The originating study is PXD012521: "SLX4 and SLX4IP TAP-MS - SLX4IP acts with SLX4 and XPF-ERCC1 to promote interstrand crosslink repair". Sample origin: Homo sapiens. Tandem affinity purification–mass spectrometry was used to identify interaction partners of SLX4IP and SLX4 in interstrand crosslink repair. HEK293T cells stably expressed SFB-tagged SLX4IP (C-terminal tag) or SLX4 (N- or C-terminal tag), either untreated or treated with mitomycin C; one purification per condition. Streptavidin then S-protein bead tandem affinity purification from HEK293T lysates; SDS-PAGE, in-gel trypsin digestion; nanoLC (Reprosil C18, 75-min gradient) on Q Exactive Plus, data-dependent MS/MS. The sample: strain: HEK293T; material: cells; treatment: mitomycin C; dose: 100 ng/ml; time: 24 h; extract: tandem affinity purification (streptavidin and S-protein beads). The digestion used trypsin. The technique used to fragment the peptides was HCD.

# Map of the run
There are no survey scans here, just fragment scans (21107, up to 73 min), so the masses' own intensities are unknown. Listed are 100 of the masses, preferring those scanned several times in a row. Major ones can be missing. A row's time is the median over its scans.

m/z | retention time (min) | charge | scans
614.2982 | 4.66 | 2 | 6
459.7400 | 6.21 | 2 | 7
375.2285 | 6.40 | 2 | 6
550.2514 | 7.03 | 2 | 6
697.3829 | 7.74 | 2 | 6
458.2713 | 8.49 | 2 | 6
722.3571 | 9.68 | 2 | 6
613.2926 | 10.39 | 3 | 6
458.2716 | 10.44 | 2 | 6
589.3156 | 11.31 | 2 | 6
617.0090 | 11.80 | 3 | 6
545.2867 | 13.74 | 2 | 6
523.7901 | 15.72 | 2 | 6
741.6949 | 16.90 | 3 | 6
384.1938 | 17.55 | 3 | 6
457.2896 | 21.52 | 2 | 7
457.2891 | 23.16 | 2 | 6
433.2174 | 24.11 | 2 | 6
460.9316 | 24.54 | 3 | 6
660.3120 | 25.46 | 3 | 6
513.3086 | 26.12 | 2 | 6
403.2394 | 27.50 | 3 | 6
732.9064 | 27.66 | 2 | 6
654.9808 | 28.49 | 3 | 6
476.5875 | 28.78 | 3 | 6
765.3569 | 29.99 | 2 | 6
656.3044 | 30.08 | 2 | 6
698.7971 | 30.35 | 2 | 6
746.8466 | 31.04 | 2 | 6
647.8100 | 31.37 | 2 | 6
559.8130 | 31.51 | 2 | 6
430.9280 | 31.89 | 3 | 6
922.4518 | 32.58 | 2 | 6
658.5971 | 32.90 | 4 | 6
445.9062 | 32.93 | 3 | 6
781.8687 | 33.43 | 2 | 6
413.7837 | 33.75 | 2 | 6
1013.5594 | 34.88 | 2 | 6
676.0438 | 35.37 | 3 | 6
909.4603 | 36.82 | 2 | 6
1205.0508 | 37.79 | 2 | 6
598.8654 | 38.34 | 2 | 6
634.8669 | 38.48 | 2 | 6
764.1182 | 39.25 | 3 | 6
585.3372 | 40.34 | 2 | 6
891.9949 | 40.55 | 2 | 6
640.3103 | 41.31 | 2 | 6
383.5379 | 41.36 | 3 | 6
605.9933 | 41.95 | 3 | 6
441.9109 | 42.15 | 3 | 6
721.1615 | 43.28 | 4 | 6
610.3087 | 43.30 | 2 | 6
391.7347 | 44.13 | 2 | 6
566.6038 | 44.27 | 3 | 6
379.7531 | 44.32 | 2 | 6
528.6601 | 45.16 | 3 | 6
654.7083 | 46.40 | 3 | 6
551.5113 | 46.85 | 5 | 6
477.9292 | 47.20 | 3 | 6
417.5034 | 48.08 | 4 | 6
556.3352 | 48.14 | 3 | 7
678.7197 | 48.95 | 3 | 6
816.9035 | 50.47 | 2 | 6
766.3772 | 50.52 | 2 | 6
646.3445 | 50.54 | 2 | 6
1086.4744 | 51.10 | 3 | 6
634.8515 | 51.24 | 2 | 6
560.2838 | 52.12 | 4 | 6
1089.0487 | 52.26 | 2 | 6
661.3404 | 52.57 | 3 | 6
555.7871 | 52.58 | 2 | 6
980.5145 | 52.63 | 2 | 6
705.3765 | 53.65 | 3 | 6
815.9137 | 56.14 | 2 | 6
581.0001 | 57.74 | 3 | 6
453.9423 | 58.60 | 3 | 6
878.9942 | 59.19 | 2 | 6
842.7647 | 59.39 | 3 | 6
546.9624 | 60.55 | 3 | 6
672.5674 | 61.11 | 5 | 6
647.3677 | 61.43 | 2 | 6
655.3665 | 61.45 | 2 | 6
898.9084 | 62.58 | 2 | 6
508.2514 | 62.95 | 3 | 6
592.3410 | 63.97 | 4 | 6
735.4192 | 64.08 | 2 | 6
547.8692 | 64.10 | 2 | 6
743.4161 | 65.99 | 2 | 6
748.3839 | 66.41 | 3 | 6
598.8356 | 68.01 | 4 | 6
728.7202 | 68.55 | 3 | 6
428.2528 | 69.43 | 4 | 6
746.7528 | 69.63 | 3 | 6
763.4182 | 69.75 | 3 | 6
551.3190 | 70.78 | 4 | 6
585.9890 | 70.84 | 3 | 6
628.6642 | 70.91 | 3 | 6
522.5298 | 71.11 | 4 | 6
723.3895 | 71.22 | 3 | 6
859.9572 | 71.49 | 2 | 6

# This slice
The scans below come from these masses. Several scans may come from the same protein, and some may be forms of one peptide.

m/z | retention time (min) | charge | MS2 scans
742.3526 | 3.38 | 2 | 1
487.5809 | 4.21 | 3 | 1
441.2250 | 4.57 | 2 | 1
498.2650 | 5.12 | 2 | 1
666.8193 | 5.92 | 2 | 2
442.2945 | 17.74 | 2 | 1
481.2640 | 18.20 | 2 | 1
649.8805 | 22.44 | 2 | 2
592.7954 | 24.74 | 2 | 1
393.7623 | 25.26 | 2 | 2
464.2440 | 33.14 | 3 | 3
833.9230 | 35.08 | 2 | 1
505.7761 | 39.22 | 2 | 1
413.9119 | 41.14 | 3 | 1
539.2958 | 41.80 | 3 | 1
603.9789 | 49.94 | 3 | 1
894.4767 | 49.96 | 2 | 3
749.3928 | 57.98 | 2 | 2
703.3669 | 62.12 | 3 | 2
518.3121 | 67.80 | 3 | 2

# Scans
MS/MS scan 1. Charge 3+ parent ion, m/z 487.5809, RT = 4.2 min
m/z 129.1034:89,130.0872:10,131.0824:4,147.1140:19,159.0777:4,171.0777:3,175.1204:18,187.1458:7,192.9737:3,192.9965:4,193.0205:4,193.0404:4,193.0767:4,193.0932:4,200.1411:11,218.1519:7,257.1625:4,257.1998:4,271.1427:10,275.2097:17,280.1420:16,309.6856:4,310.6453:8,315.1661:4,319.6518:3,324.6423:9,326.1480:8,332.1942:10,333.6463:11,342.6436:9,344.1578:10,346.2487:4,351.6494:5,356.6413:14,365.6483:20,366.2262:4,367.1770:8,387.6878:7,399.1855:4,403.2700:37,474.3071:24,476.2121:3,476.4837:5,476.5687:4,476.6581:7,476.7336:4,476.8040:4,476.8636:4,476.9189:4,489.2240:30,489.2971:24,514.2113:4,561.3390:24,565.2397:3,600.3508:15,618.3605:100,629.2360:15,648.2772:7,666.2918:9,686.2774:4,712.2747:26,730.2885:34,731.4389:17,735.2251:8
What it could be:
* AAHSM[+15.9949]DTLGSAGAKK, probability 99%
Source protein: Acyl-CoA dehydrogenase family member 11 (ACAD11, Q709F0)
Assignments: 129.1034 y1-H2O+, 130.0872 y1-NH3+, 131.0824 internal-SA-CO, 147.1140 y1+, 159.0777 internal-SA, 200.1411 internal-AK, 257.1625 internal-GAK, 257.1998 y2-H2O+, 275.2097 y2+, 280.1420 b3+, 309.6856 y7++, 346.2487 y3+, 356.6413 b7-H2O++, 365.6483 b7++, 366.2262 y8++, 367.1770 b4+, 403.2700 y4+, 474.3071 y5+, 514.2113 b5+, 561.3390 y6+, 565.2397 b6-CH4SO+, 600.3508 y7-H2O+, 618.3605 y7+, 629.2360 b6+, 666.2918 b7-CH4SO+, 712.2747 b7-H2O+, 730.2885 b7+, 731.4389 y8+

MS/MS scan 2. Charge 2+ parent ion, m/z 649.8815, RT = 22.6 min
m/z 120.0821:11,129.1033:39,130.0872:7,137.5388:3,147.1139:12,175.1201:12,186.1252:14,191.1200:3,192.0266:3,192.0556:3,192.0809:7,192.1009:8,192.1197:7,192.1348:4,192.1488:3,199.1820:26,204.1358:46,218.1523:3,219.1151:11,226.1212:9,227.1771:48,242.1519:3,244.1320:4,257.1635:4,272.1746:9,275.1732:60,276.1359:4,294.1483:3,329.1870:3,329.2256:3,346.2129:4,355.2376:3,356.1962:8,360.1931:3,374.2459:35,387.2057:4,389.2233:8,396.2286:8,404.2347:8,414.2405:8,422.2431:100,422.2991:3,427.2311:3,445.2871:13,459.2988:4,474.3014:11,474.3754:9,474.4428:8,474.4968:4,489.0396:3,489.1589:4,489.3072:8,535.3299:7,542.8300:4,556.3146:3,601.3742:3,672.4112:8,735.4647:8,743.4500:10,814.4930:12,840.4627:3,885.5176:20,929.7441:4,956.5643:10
What it could be:
* VDKAAAAAAALQAK, probability 99%
Source protein: Large ribosomal subunit protein uL4 (RPL4, P36578)
Assignments: 129.1033 y1-H2O+, 130.0872 y1-NH3+, 147.1139 y1+, 218.1523 y2+, 329.1870 y3-NH3+, 346.2129 y3+, 396.2286 b4-H2O+, 414.2405 b4+, 459.2988 y4+, 542.8300 y12++, 556.3146 b6+, 601.3742 y6+, 672.4112 y7+, 743.4500 y8+, 814.4930 y9+, 840.4627 b10+, 885.5176 y10+, 956.5643 y11+

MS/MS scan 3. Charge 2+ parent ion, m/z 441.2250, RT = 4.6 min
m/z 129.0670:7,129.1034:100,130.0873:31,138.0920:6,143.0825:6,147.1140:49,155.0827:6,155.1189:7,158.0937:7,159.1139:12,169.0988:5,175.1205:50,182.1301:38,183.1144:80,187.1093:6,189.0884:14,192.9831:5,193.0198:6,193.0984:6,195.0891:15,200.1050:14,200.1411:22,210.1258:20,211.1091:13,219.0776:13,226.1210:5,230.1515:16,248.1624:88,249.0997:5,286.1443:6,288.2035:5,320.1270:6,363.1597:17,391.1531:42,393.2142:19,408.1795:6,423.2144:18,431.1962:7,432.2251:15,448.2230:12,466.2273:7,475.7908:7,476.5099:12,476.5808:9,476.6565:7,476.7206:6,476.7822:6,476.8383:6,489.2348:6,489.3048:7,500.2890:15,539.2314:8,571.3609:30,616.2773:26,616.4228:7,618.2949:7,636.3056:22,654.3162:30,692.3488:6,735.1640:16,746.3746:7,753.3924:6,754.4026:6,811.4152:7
What it could be:
* QVSTW[+31.9898]TK, probability 90%
Source protein: Acyl-CoA dehydrogenase family member 11 (ACAD11, Q709F0)
Assignments: 129.1034 y1-H2O+, 130.0873 y1-NH3+, 147.1140 y1+, 200.1411 a2+, 210.1258 b2-H2O+, 211.1091 b2-NH3+, 230.1515 y2-H2O+, 248.1624 y2+, 432.2251 precursor-H2O++, 448.2230 y3-H2O+, 466.2273 y3+, 616.2773 b5-H2O+, 636.3056 y5-H2O+, 654.3162 y5+, 753.3924 y6+

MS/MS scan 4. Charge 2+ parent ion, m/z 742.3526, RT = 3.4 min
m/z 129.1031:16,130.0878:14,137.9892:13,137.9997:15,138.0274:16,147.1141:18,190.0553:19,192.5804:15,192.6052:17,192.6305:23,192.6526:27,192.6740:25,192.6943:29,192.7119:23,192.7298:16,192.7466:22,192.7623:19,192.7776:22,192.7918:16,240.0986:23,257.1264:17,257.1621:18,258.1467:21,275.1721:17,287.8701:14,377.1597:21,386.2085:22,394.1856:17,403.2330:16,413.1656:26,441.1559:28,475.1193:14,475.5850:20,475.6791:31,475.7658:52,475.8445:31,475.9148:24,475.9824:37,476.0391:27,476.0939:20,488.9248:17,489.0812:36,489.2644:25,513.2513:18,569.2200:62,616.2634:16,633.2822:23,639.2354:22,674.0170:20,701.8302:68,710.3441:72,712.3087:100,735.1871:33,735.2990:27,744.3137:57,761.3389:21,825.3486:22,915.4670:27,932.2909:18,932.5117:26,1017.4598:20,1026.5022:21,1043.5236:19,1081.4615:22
What it could be:
* [+42.0106]-M[+15.9949]NHQQQQQQQK, probability 90%
Source protein: Ubiquitin carboxyl-terminal hydrolase 7 (USP7, Q93009)
Assignments: 129.1031 y1-H2O+, 130.0878 y1-NH3+, 147.1141 y1+, 190.0553 b1+, 240.0986 b2-CH4SO+, 257.1621 y2-H2O+, 258.1467 y2-NH3+, 275.1721 y2+, 377.1597 b3-CH4SO+, 386.2085 y3-NH3+, 394.1856 internal-HQQ, 403.2330 y3+, 413.1656 b6++, 441.1559 b3+, 569.2200 b4+, 710.3441 precursor-CH4SO++, 761.3389 b6-CH4SO+, 825.3486 b6+, 915.4670 y7+, 1017.4598 b8-CH4SO+, 1026.5022 y8-NH3+, 1043.5236 y8+, 1081.4615 b8+

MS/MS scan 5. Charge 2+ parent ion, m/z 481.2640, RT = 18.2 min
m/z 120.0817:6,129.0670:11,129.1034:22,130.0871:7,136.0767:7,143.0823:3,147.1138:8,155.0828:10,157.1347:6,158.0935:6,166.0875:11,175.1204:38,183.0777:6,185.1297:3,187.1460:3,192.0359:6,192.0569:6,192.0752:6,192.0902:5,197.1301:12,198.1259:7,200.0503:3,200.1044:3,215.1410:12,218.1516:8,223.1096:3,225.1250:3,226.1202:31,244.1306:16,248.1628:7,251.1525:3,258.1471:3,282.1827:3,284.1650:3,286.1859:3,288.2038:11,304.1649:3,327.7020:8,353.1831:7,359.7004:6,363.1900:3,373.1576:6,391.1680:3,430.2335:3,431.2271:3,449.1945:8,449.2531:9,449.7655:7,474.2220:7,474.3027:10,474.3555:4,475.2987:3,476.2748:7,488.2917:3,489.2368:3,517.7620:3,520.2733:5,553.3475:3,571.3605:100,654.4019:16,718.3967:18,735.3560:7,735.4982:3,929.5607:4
What it could be:
* GSVM[+15.9949]PSVIR, probability 99%
Source protein: Condensin-2 complex subunit D3 (NCAPD3, P42695)
Assignments: 158.0935 y1-NH3+, 175.1204 y1+, 226.1202 b3-H2O+, 244.1306 b3+, 284.1650 internal-PSV, 286.1859 y5++, 288.2038 y2+, 327.7020 y6-CH4SO++, 359.7004 y6++, 373.1576 b4-H2O+, 391.1680 b4+, 474.3027 y4+, 553.3475 y5-H2O+, 571.3605 y5+, 654.4019 y6-CH4SO+, 718.3967 y6+

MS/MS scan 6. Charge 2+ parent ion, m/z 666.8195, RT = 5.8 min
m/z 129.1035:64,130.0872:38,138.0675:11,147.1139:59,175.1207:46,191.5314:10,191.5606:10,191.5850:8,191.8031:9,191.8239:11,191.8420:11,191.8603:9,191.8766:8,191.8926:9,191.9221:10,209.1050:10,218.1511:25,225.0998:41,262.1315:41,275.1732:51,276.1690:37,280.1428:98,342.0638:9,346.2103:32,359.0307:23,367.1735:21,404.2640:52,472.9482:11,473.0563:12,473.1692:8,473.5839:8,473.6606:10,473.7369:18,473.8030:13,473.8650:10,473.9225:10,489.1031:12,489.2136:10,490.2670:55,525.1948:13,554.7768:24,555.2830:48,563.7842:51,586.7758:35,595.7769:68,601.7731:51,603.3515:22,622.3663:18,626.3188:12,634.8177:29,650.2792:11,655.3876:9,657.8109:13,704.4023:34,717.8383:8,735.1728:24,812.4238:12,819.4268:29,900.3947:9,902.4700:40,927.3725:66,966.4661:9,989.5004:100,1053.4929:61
Relative to scan 1, this peptide measures about 128.10 Da lighter. Recurring here: that scan's b3+, b4+ and y1+. Moved by the same mass: scan 1's y3+ to 218.1511 (y2+ here), y4+ to 275.1732 (y3+ here), y5+ to 346.2103 (y4+ here), y7+ to 490.2670 (y6+ here), y8+ to 603.3515 (y7+ here).
What it could be:
* AAHSM[+15.9949]DTLGSAGAK, probability 99%
Source protein: Acyl-CoA dehydrogenase family member 11 (ACAD11, Q709F0)
Assignments: 129.1035 y1-H2O+, 130.0872 y1-NH3+, 147.1139 y1+, 209.1050 internal-AH, 218.1511 y2+, 225.0998 internal-HS, 262.1315 b3-H2O+, 275.1732 y3+, 280.1428 b3+, 346.2103 y4+, 367.1735 b4+, 490.2670 y6+, 563.7842 y12-CH4SO++, 586.7758 y12-H2O++, 595.7769 y12++, 603.3515 y7+, 634.8177 precursor-CH4SO++, 657.8109 precursor-H2O++, 704.4023 y8+, 819.4268 y9+, 900.3947 b9+, 902.4700 y10-CH4SO+, 966.4661 y10+, 989.5004 y11-CH4SO+, 1053.4929 y11+

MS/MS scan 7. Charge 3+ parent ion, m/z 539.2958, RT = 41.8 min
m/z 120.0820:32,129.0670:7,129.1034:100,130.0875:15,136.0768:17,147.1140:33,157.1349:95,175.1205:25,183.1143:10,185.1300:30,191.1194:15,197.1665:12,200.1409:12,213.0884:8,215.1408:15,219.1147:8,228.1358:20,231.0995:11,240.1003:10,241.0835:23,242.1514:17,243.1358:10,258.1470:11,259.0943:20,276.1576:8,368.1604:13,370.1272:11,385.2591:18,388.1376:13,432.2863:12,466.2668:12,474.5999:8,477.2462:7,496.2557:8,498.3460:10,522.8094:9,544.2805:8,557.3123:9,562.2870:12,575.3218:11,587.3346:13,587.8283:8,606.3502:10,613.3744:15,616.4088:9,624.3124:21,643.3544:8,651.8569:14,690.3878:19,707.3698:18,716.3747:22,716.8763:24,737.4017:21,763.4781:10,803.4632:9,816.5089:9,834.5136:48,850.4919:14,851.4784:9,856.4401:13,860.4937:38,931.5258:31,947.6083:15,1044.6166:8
What it could be:
* ALEEELAGLKNTAEK, probability 99%
Source protein: Structural maintenance of chromosomes protein 2 (SMC2, O95347)
Assignments: 129.1034 y1-H2O+, 130.0875 y1-NH3+, 147.1140 y1+, 157.1349 a2+, 185.1300 b2+, 242.1514 internal-LAG, 258.1470 y2-H2O+, 276.1576 y2+, 370.1272 internal-EEE-H2O, 388.1376 internal-EEE, 466.2668 y9++, 522.8094 y10++, 544.2805 y5-H2O+, 562.2870 y5+, 587.3346 y11++, 651.8569 y12++, 690.3878 y6+, 707.3698 y13-H2O++, 716.3747 y13++, 716.8763 y13++ isotope, 803.4632 y7+, 860.4937 y8+, 931.5258 y9+, 1044.6166 y10+
Probable second peptide in the scan: KIAFAITAIK, 2+, precursor 538.35. Ions: 432.2863 y4+, 616.4088 y6+, 763.4781 y7+, 816.5089 b8+, 834.5136 y8+

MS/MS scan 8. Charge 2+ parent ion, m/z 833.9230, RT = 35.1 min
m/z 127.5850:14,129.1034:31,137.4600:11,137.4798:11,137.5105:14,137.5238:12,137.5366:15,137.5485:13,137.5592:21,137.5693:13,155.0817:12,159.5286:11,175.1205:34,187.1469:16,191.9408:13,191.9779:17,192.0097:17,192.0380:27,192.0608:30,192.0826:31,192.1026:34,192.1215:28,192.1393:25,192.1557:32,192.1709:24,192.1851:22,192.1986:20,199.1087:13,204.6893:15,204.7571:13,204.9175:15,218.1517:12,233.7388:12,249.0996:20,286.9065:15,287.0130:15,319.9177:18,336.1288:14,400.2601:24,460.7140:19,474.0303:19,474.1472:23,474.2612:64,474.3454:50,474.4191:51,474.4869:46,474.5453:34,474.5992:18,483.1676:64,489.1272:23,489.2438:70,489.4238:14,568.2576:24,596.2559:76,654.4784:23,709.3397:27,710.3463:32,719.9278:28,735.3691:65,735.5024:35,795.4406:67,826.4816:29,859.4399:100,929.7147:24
What it could be:
* [-17.0265]-QHSM[+15.9949]ILVPM[+15.9949]NTPGVK, probability 98%
Source protein: Acyl-CoA dehydrogenase family member 11 (ACAD11, Q709F0)
Assignments: 129.1034 y1-H2O+, 249.0996 b2+, 336.1288 b3+, 400.2601 y4+, 483.1676 b4+, 568.2576 a5+, 596.2559 b5+, 709.3397 b6+, 795.4406 y8-CH4SO+, 859.4399 y8+

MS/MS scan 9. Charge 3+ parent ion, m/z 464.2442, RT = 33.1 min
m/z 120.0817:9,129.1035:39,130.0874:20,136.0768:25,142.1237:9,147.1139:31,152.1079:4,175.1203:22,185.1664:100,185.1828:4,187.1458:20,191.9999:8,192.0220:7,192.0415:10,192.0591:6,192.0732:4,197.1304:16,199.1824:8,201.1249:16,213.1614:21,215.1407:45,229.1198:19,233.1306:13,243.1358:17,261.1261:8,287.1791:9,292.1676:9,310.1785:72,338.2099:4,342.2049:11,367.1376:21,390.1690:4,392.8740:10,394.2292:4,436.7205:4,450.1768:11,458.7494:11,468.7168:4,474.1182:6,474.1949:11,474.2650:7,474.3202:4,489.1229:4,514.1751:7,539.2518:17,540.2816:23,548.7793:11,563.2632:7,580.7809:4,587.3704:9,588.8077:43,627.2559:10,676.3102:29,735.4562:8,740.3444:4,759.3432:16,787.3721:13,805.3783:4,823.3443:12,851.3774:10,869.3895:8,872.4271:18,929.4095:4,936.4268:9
What it could be:
* LVELLM[+15.9949]HNDYK, probability 99%
Source protein: Importin subunit alpha-5 (KPNA1, P52294) (or a close relative)
Assignments: 129.1035 y1-H2O+, 130.0874 y1-NH3+, 136.0768 imm. Y, 147.1139 y1+, 185.1664 a2+, 213.1614 b2+, 261.1261 y4-H2O++, 292.1676 y2-H2O+, 310.1785 y2+, 342.2049 b3+, 367.1376 internal-HND, 436.7205 y7-CH4SO++, 468.7168 y7++, 514.1751 internal-M[+15.9949]HND, 539.2518 y4+, 580.7809 y9-H2O++, 676.3102 y5+, 759.3432 y6-CH4SO+, 823.3443 y6+, 872.4271 y7-CH4SO+, 936.4268 y7+

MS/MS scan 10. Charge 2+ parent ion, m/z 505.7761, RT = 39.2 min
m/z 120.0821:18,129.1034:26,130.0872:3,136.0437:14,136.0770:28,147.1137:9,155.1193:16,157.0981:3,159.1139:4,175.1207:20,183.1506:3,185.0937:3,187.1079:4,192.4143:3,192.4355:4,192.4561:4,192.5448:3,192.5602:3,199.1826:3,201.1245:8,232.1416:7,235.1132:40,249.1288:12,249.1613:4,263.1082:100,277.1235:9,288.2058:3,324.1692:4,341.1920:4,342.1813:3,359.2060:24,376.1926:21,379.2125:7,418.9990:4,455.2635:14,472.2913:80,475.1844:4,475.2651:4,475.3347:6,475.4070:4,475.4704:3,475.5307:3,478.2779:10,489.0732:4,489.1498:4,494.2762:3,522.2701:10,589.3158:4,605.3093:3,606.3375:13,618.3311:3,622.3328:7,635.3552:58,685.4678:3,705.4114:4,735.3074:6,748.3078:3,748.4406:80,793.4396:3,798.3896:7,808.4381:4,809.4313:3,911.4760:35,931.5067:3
What it could be:
* VM[+31.9898]LYPSRI, probability 90%
Source protein: Large ribosomal subunit protein eL33 (RPL35A, P18077)
Assignments: 136.0770 imm. Y, 157.0981 internal-PS-CO, 185.0937 internal-PS, 235.1132 a2+, 249.1288 internal-M[+31.9898]L-CO, 263.1082 b2+, 277.1235 internal-M[+31.9898]L, 288.2058 y2+, 376.1926 b3+, 455.2635 y4-NH3+, 472.2913 y4+, 618.3311 y5-NH3+, 635.3552 y5+, 748.4406 y6+, 911.4760 y7+

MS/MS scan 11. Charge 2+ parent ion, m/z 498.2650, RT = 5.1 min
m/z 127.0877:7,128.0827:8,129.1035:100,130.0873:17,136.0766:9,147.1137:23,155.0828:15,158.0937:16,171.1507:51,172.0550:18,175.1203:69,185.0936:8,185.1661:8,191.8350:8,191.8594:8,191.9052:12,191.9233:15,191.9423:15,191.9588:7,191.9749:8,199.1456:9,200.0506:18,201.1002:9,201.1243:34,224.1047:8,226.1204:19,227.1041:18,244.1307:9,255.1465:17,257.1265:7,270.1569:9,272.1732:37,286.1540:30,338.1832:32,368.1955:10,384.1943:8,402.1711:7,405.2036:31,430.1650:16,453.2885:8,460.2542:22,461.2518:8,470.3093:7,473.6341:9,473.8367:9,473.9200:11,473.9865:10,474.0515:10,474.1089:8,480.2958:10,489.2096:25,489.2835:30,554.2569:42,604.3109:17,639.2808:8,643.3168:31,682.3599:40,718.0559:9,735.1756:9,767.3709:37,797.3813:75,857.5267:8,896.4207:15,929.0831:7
What it could be:
* VVDKSEYR, probability 98%
Source protein: Condensin-2 complex subunit D3 (NCAPD3, P42695)
Assignments: 136.0766 imm. Y, 158.0937 y1-NH3+, 171.1507 a2+, 175.1203 y1+, 199.1456 b2+, 338.1832 y2+, 554.2569 y4+, 682.3599 y5+, 797.3813 y6+

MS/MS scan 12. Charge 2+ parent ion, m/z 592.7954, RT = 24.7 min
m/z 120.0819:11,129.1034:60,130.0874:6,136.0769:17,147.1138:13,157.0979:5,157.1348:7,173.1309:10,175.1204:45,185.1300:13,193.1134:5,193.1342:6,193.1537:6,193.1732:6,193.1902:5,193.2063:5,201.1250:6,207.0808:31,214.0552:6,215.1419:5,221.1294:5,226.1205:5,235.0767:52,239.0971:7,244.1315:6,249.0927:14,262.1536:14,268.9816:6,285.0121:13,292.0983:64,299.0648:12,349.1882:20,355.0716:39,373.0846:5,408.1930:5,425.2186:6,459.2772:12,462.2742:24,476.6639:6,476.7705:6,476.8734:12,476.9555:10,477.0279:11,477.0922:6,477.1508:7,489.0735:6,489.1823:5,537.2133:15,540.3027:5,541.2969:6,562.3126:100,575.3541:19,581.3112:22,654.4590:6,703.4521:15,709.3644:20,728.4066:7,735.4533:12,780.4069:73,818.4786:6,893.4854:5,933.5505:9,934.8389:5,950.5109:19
What it could be:
* M[+31.9898]AGIAQGVYSR, probability 85%
Source protein: Acyl-CoA dehydrogenase family member 11 (ACAD11, Q709F0)
Assignments: 136.0769 imm. Y, 175.1204 y1+, 207.0808 a2+, 235.0767 b2+, 262.1536 y2+, 292.0983 b3+, 408.1930 y3-NH3+, 425.2186 y3+, 581.3112 y5+, 709.3644 y6+, 780.4069 y7+, 893.4854 y8+, 950.5109 y9+

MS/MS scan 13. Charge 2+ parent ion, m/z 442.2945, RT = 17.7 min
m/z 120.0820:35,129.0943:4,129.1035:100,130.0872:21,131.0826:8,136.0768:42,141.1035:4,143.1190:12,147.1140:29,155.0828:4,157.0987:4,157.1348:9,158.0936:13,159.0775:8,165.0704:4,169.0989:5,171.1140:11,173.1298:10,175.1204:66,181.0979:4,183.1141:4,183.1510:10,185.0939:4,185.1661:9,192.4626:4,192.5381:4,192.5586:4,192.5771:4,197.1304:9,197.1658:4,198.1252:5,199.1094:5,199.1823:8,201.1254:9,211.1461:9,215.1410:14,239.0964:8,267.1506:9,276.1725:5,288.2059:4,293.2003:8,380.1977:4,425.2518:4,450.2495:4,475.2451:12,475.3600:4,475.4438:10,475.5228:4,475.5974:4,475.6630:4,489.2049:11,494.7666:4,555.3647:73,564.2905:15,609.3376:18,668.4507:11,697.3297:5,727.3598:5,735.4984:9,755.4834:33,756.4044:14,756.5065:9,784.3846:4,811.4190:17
What it could be:
* KSIPALVR, probability 98%
Source protein: Condensin-2 complex subunit D3 (NCAPD3, P42695)
Assignments: 158.0936 y1-NH3+, 175.1204 y1+, 198.1252 b2-H2O+, 199.1094 b2-NH3+, 555.3647 y5+, 668.4507 y6+, 755.4834 y7+

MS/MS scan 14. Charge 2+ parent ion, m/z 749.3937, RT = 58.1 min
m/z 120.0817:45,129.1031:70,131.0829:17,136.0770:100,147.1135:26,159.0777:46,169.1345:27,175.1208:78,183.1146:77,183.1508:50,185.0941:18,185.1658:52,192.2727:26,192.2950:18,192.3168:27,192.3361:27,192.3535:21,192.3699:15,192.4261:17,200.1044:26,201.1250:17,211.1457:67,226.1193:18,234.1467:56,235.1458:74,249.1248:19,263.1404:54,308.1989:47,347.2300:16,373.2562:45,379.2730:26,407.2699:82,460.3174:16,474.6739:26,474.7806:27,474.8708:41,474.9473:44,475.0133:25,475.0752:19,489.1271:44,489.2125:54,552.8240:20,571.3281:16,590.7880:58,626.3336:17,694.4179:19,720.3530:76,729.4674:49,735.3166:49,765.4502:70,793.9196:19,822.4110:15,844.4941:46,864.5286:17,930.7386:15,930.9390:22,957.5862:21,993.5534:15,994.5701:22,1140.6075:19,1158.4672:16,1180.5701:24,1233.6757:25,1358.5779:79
What it could be:
* SAAQM[+15.9949]EVASFLLSK, probability 99%
Source protein: Cell division cycle protein 20 homolog (CDC20, Q12834)
Assignments: 120.0817 imm. F, 129.1031 y1-H2O+, 131.0829 a2+, 147.1135 y1+, 159.0777 b2+, 234.1467 y2+, 347.2300 y3+, 460.3174 y4+, 694.4179 y6+, 765.4502 y7+, 864.5286 y8+, 993.5534 y9+, 1140.6075 y10+
Probable second peptide in the scan: VYEFLDKLDVVR, 2+, precursor 748.42. Ions: 175.1208 y1+, 263.1404 b2+, 373.2562 y3+, 729.4674 y6+, 844.4941 y7+, 957.5862 y8+

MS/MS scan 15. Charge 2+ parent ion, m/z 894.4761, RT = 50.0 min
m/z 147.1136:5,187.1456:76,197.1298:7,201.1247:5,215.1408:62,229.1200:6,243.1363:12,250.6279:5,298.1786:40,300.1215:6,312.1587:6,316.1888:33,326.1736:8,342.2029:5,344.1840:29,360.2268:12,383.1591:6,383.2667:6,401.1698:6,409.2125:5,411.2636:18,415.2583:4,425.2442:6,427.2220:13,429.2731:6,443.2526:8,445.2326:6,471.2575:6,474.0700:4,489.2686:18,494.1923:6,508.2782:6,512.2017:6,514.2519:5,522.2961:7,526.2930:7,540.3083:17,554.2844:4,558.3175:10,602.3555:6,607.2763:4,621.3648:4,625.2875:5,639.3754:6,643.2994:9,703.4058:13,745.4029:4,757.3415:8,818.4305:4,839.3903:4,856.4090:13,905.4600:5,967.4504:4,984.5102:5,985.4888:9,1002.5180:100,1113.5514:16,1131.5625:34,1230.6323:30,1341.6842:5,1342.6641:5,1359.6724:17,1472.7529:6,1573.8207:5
What it could be:
* TITLEVEPSDTIENVK, probability 99%
Source protein: Ubiquitin-ribosomal protein eL40 fusion protein (UBA52, P62987) (or a close relative)
Assignments: 147.1136 y1+, 187.1456 a2+, 197.1298 b2-H2O+, 201.1247 internal-EV-CO, 215.1408 b2+, 229.1200 internal-EV, 243.1363 internal-LE, 298.1786 b3-H2O+, 300.1215 internal-PSD, 316.1888 b3+, 326.1736 internal-VEP, 342.2029 internal-LEV, 344.1840 internal-TLE, 360.2268 y3+, 401.1698 internal-PSDT, 411.2636 b4-H2O+, 429.2731 b4+, 443.2526 internal-TLEV, 471.2575 y4-H2O+, 489.2686 y4+, 514.2519 internal-PSDTI, 540.3083 b5-H2O+, 558.3175 b5+, 602.3555 y5+, 639.3754 b6-H2O+, 643.2994 internal-PSDTIE, 703.4058 y6+, 818.4305 y7+, 905.4600 y8+, 984.5102 y9-H2O+, 985.4888 y9-NH3+, 1002.5180 y9+, 1113.5514 y10-H2O+, 1131.5625 y10+, 1230.6323 y11+, 1359.6724 y12+, 1472.7529 y13+, 1573.8207 y14+

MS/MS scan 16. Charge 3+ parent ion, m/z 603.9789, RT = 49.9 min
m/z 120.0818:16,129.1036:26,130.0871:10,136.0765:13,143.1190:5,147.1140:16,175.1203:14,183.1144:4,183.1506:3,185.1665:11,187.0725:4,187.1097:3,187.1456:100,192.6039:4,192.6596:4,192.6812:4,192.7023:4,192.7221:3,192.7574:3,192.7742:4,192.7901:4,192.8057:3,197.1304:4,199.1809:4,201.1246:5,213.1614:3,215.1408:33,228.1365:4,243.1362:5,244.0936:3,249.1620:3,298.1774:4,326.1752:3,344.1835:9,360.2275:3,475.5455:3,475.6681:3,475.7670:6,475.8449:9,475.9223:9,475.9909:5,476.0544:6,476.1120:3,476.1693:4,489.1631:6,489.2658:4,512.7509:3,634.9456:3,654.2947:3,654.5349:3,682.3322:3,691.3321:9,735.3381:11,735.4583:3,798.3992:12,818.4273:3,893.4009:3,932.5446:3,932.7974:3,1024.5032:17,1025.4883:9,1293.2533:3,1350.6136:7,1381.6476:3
What it could be:
* TITLEVEPSDTIENVK with a sodium ion in place of a proton (+21.982 Da); the site is not settled, probability 40%
Source protein: Ubiquitin-ribosomal protein eL40 fusion protein (UBA52, P62987) (or a close relative), if the peptide is right
Assignments: 129.1036 y1-H2O+, 130.0871 y1-NH3+, 147.1140 y1+, 187.1456 a2+, 197.1304 b2-H2O+, 215.1408 b2+, 243.1362 internal-LE, 244.0936 internal-EN, 298.1774 b3-H2O+, 326.1752 internal-VEP, 344.1835 internal-TLE, 360.2275 y3+, 489.2658 y4+, 512.7509 y9++, 682.3322 y12-H2O++, 691.3321 y12++, 798.3992 y14++, 1024.5032 y9+, 1381.6476 y12+

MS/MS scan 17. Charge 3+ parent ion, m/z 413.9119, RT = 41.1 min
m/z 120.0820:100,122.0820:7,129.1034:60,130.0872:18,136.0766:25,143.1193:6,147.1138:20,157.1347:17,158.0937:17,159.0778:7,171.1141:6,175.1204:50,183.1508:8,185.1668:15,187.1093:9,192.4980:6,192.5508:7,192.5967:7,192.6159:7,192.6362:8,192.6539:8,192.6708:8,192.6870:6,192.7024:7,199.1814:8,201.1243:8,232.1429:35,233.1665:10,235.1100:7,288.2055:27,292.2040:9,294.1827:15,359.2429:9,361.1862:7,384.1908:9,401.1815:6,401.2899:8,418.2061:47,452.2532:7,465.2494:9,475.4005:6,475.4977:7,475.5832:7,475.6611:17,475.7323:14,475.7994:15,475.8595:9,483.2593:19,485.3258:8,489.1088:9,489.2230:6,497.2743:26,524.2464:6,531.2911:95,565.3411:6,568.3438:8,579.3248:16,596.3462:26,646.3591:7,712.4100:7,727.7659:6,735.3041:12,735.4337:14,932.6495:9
What it could be:
* VPATNLILGEGR, probability 99%
Source protein: Acyl-CoA dehydrogenase family member 11 (ACAD11, Q709F0)
Assignments: 158.0937 y1-NH3+, 175.1204 y1+, 232.1429 y2+, 361.1862 y3+, 384.1908 internal-PATN, 401.1815 y4-NH3+, 418.2061 y4+, 465.2494 b5-H2O+, 483.2593 b5+, 497.2743 internal-PATNL, 531.2911 y5+, 579.3248 b6-NH3+, 596.3462 b6+

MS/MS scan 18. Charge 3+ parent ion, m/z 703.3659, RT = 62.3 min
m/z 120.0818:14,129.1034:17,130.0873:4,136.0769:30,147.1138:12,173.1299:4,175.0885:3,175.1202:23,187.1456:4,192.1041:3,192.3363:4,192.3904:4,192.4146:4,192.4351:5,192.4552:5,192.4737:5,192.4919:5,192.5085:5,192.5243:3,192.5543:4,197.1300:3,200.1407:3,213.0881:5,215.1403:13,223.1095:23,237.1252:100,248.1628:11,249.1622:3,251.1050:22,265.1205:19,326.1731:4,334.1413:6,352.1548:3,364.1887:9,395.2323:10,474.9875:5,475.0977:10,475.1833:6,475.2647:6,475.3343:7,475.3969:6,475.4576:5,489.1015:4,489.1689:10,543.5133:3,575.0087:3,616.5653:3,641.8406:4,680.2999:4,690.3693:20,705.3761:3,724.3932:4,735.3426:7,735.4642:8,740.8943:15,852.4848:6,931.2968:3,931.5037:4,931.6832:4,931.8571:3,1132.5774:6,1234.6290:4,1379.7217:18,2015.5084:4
What it could be:
* TYSYLTPDLW[+15.9949]KETVFTK, probability 70%
Source protein: Small ribosomal subunit protein uS5 (RPS2, P15880), if the peptide is right
Assignments: 120.0818 imm. F, 129.1034 y1-H2O+, 130.0873 y1-NH3+, 136.0769 imm. Y, 147.1138 y1+, 187.1456 internal-LT-CO, 197.1300 internal-LT-H2O, 213.0881 internal-PD, 215.1403 internal-LT, 223.1095 internal-YS-CO, 237.1252 a2+, 248.1628 y2+, 251.1050 internal-YS, 265.1205 b2+, 326.1731 internal-PDL, 334.1413 b3-H2O+, 352.1548 b3+, 364.1887 internal-SYL, 395.2323 y3+, 641.8406 y10++, 690.3693 y11++, 724.3932 y6+, 740.8943 y12++, 852.4848 y7+, 1379.7217 y11+

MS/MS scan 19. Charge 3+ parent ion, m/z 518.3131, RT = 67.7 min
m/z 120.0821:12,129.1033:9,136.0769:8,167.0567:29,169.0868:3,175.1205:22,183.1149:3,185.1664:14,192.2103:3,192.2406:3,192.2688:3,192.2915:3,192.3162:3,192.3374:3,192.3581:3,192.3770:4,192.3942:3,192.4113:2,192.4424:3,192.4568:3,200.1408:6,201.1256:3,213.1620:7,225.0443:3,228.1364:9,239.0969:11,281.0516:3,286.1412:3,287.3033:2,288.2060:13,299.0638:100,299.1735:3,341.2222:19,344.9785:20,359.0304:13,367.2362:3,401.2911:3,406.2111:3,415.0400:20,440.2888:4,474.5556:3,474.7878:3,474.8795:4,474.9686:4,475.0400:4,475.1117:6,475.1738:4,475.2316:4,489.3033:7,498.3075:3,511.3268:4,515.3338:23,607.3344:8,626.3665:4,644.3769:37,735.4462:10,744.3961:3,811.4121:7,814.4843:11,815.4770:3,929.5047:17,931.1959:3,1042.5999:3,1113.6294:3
What it could be:
* IVQVALN[+0.9840]GLENILR, probability 99%
Source protein: Importin subunit alpha-5 (KPNA1, P52294) (or a close relative)
Assignments: 175.1205 y1+, 185.1664 a2+, 213.1620 b2+, 286.1412 internal-LN[+0.9840]G, 288.2060 y2+, 299.1735 internal-QVA, 341.2222 b3+, 401.2911 y3+, 440.2888 b4+, 498.3075 y4-NH3+, 511.3268 b5+, 515.3338 y4+, 626.3665 y5-H2O+, 644.3769 y5+, 814.4843 y7+, 929.5047 y8+, 1042.5999 y9+, 1113.6294 y10+

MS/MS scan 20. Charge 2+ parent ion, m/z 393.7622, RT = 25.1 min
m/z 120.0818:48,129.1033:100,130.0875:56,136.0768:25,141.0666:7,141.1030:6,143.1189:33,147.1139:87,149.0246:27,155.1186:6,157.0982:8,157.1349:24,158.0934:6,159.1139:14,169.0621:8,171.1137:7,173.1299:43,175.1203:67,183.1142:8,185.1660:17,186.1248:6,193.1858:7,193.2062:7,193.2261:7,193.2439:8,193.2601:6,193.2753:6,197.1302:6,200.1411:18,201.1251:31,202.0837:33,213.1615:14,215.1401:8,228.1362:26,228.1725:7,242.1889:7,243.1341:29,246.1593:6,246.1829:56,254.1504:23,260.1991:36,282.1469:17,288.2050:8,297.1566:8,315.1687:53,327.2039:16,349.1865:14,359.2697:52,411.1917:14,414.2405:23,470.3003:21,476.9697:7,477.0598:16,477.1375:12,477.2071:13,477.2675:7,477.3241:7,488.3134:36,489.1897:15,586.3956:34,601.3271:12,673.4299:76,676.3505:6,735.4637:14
What it could be:
* LSNIVLK, probability 90%
Source protein: Condensin-2 complex subunit D3 (NCAPD3, P42695) (or a close relative)
Assignments: 129.1033 y1-H2O+, 130.0875 y1-NH3+, 147.1139 y1+, 173.1299 a2+, 183.1142 b2-H2O+, 201.1251 b2+, 242.1889 y2-H2O+, 260.1991 y2+, 297.1566 b3-H2O+, 315.1687 b3+, 327.2039 internal-NIV, 359.2697 y3+, 414.2405 internal-SNIV, 586.3956 y5+, 673.4299 y6+

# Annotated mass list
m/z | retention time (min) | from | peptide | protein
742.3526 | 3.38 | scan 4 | [+42.0106]-M[+15.9949]NHQQQQQQQK | USP7
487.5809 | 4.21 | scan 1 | AAHSM[+15.9949]DTLGSAGAKK | ACAD11
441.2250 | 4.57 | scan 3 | QVSTW[+31.9898]TK | ACAD11
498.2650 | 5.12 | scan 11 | VVDKSEYR | NCAPD3
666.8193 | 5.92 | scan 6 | AAHSM[+15.9949]DTLGSAGAK | ACAD11
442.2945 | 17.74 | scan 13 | KSIPALVR | NCAPD3
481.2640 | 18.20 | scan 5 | GSVM[+15.9949]PSVIR | NCAPD3
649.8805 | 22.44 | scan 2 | VDKAAAAAAALQAK | RPL4
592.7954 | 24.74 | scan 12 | M[+31.9898]AGIAQGVYSR | ACAD11
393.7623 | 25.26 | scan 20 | LSNIVLK | NCAPD3 (or a close relative)
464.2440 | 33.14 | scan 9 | LVELLM[+15.9949]HNDYK | KPNA1 (or a close relative)
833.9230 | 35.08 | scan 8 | [-17.0265]-QHSM[+15.9949]ILVPM[+15.9949]NTPGVK | ACAD11
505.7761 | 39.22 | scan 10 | VM[+31.9898]LYPSRI | RPL35A
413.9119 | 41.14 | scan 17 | VPATNLILGEGR | ACAD11
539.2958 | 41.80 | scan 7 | ALEEELAGLKNTAEK | SMC2
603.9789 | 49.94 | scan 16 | TITLEVEPSDTIENVK and a sodium ion in place of a proton (+21.982 Da), position not fixed by the fragments (only a guess) | UBA52 (or a close relative), if the peptide is right
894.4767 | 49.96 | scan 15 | TITLEVEPSDTIENVK | UBA52 (or a close relative)
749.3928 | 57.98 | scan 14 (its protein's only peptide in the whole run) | SAAQM[+15.9949]EVASFLLSK | CDC20 (rests on one peptide)
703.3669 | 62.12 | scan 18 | TYSYLTPDLW[+15.9949]KETVFTK (uncertain) | RPS2, if the peptide is right
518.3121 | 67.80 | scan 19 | IVQVALN[+0.9840]GLENILR | KPNA1 (or a close relative)

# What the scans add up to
- Scans 1, 3, 6, 8, 12 and 17: 6 peptides of Acyl-CoA dehydrogenase family member 11 (ACAD11, Q709F0). These scans cover residues 179-185, 316-326, 566-580, 608-619 and 691-705 of its 780 residues.
- Scans 5, 11, 13 and 20: 4 peptides of Condensin-2 complex subunit D3 (NCAPD3, P42695). These scans cover residues 364-371, 835-841, 912-920 and 940-947 of its 1498 residues. 1 of the peptides could also come from a close relative.
- Scans 9 and 19: 2 peptides of Importin subunit alpha-5 (KPNA1, P52294). These scans cover residues 301-311 and 439-452 of its 538 residues. Each could also come from a close relative.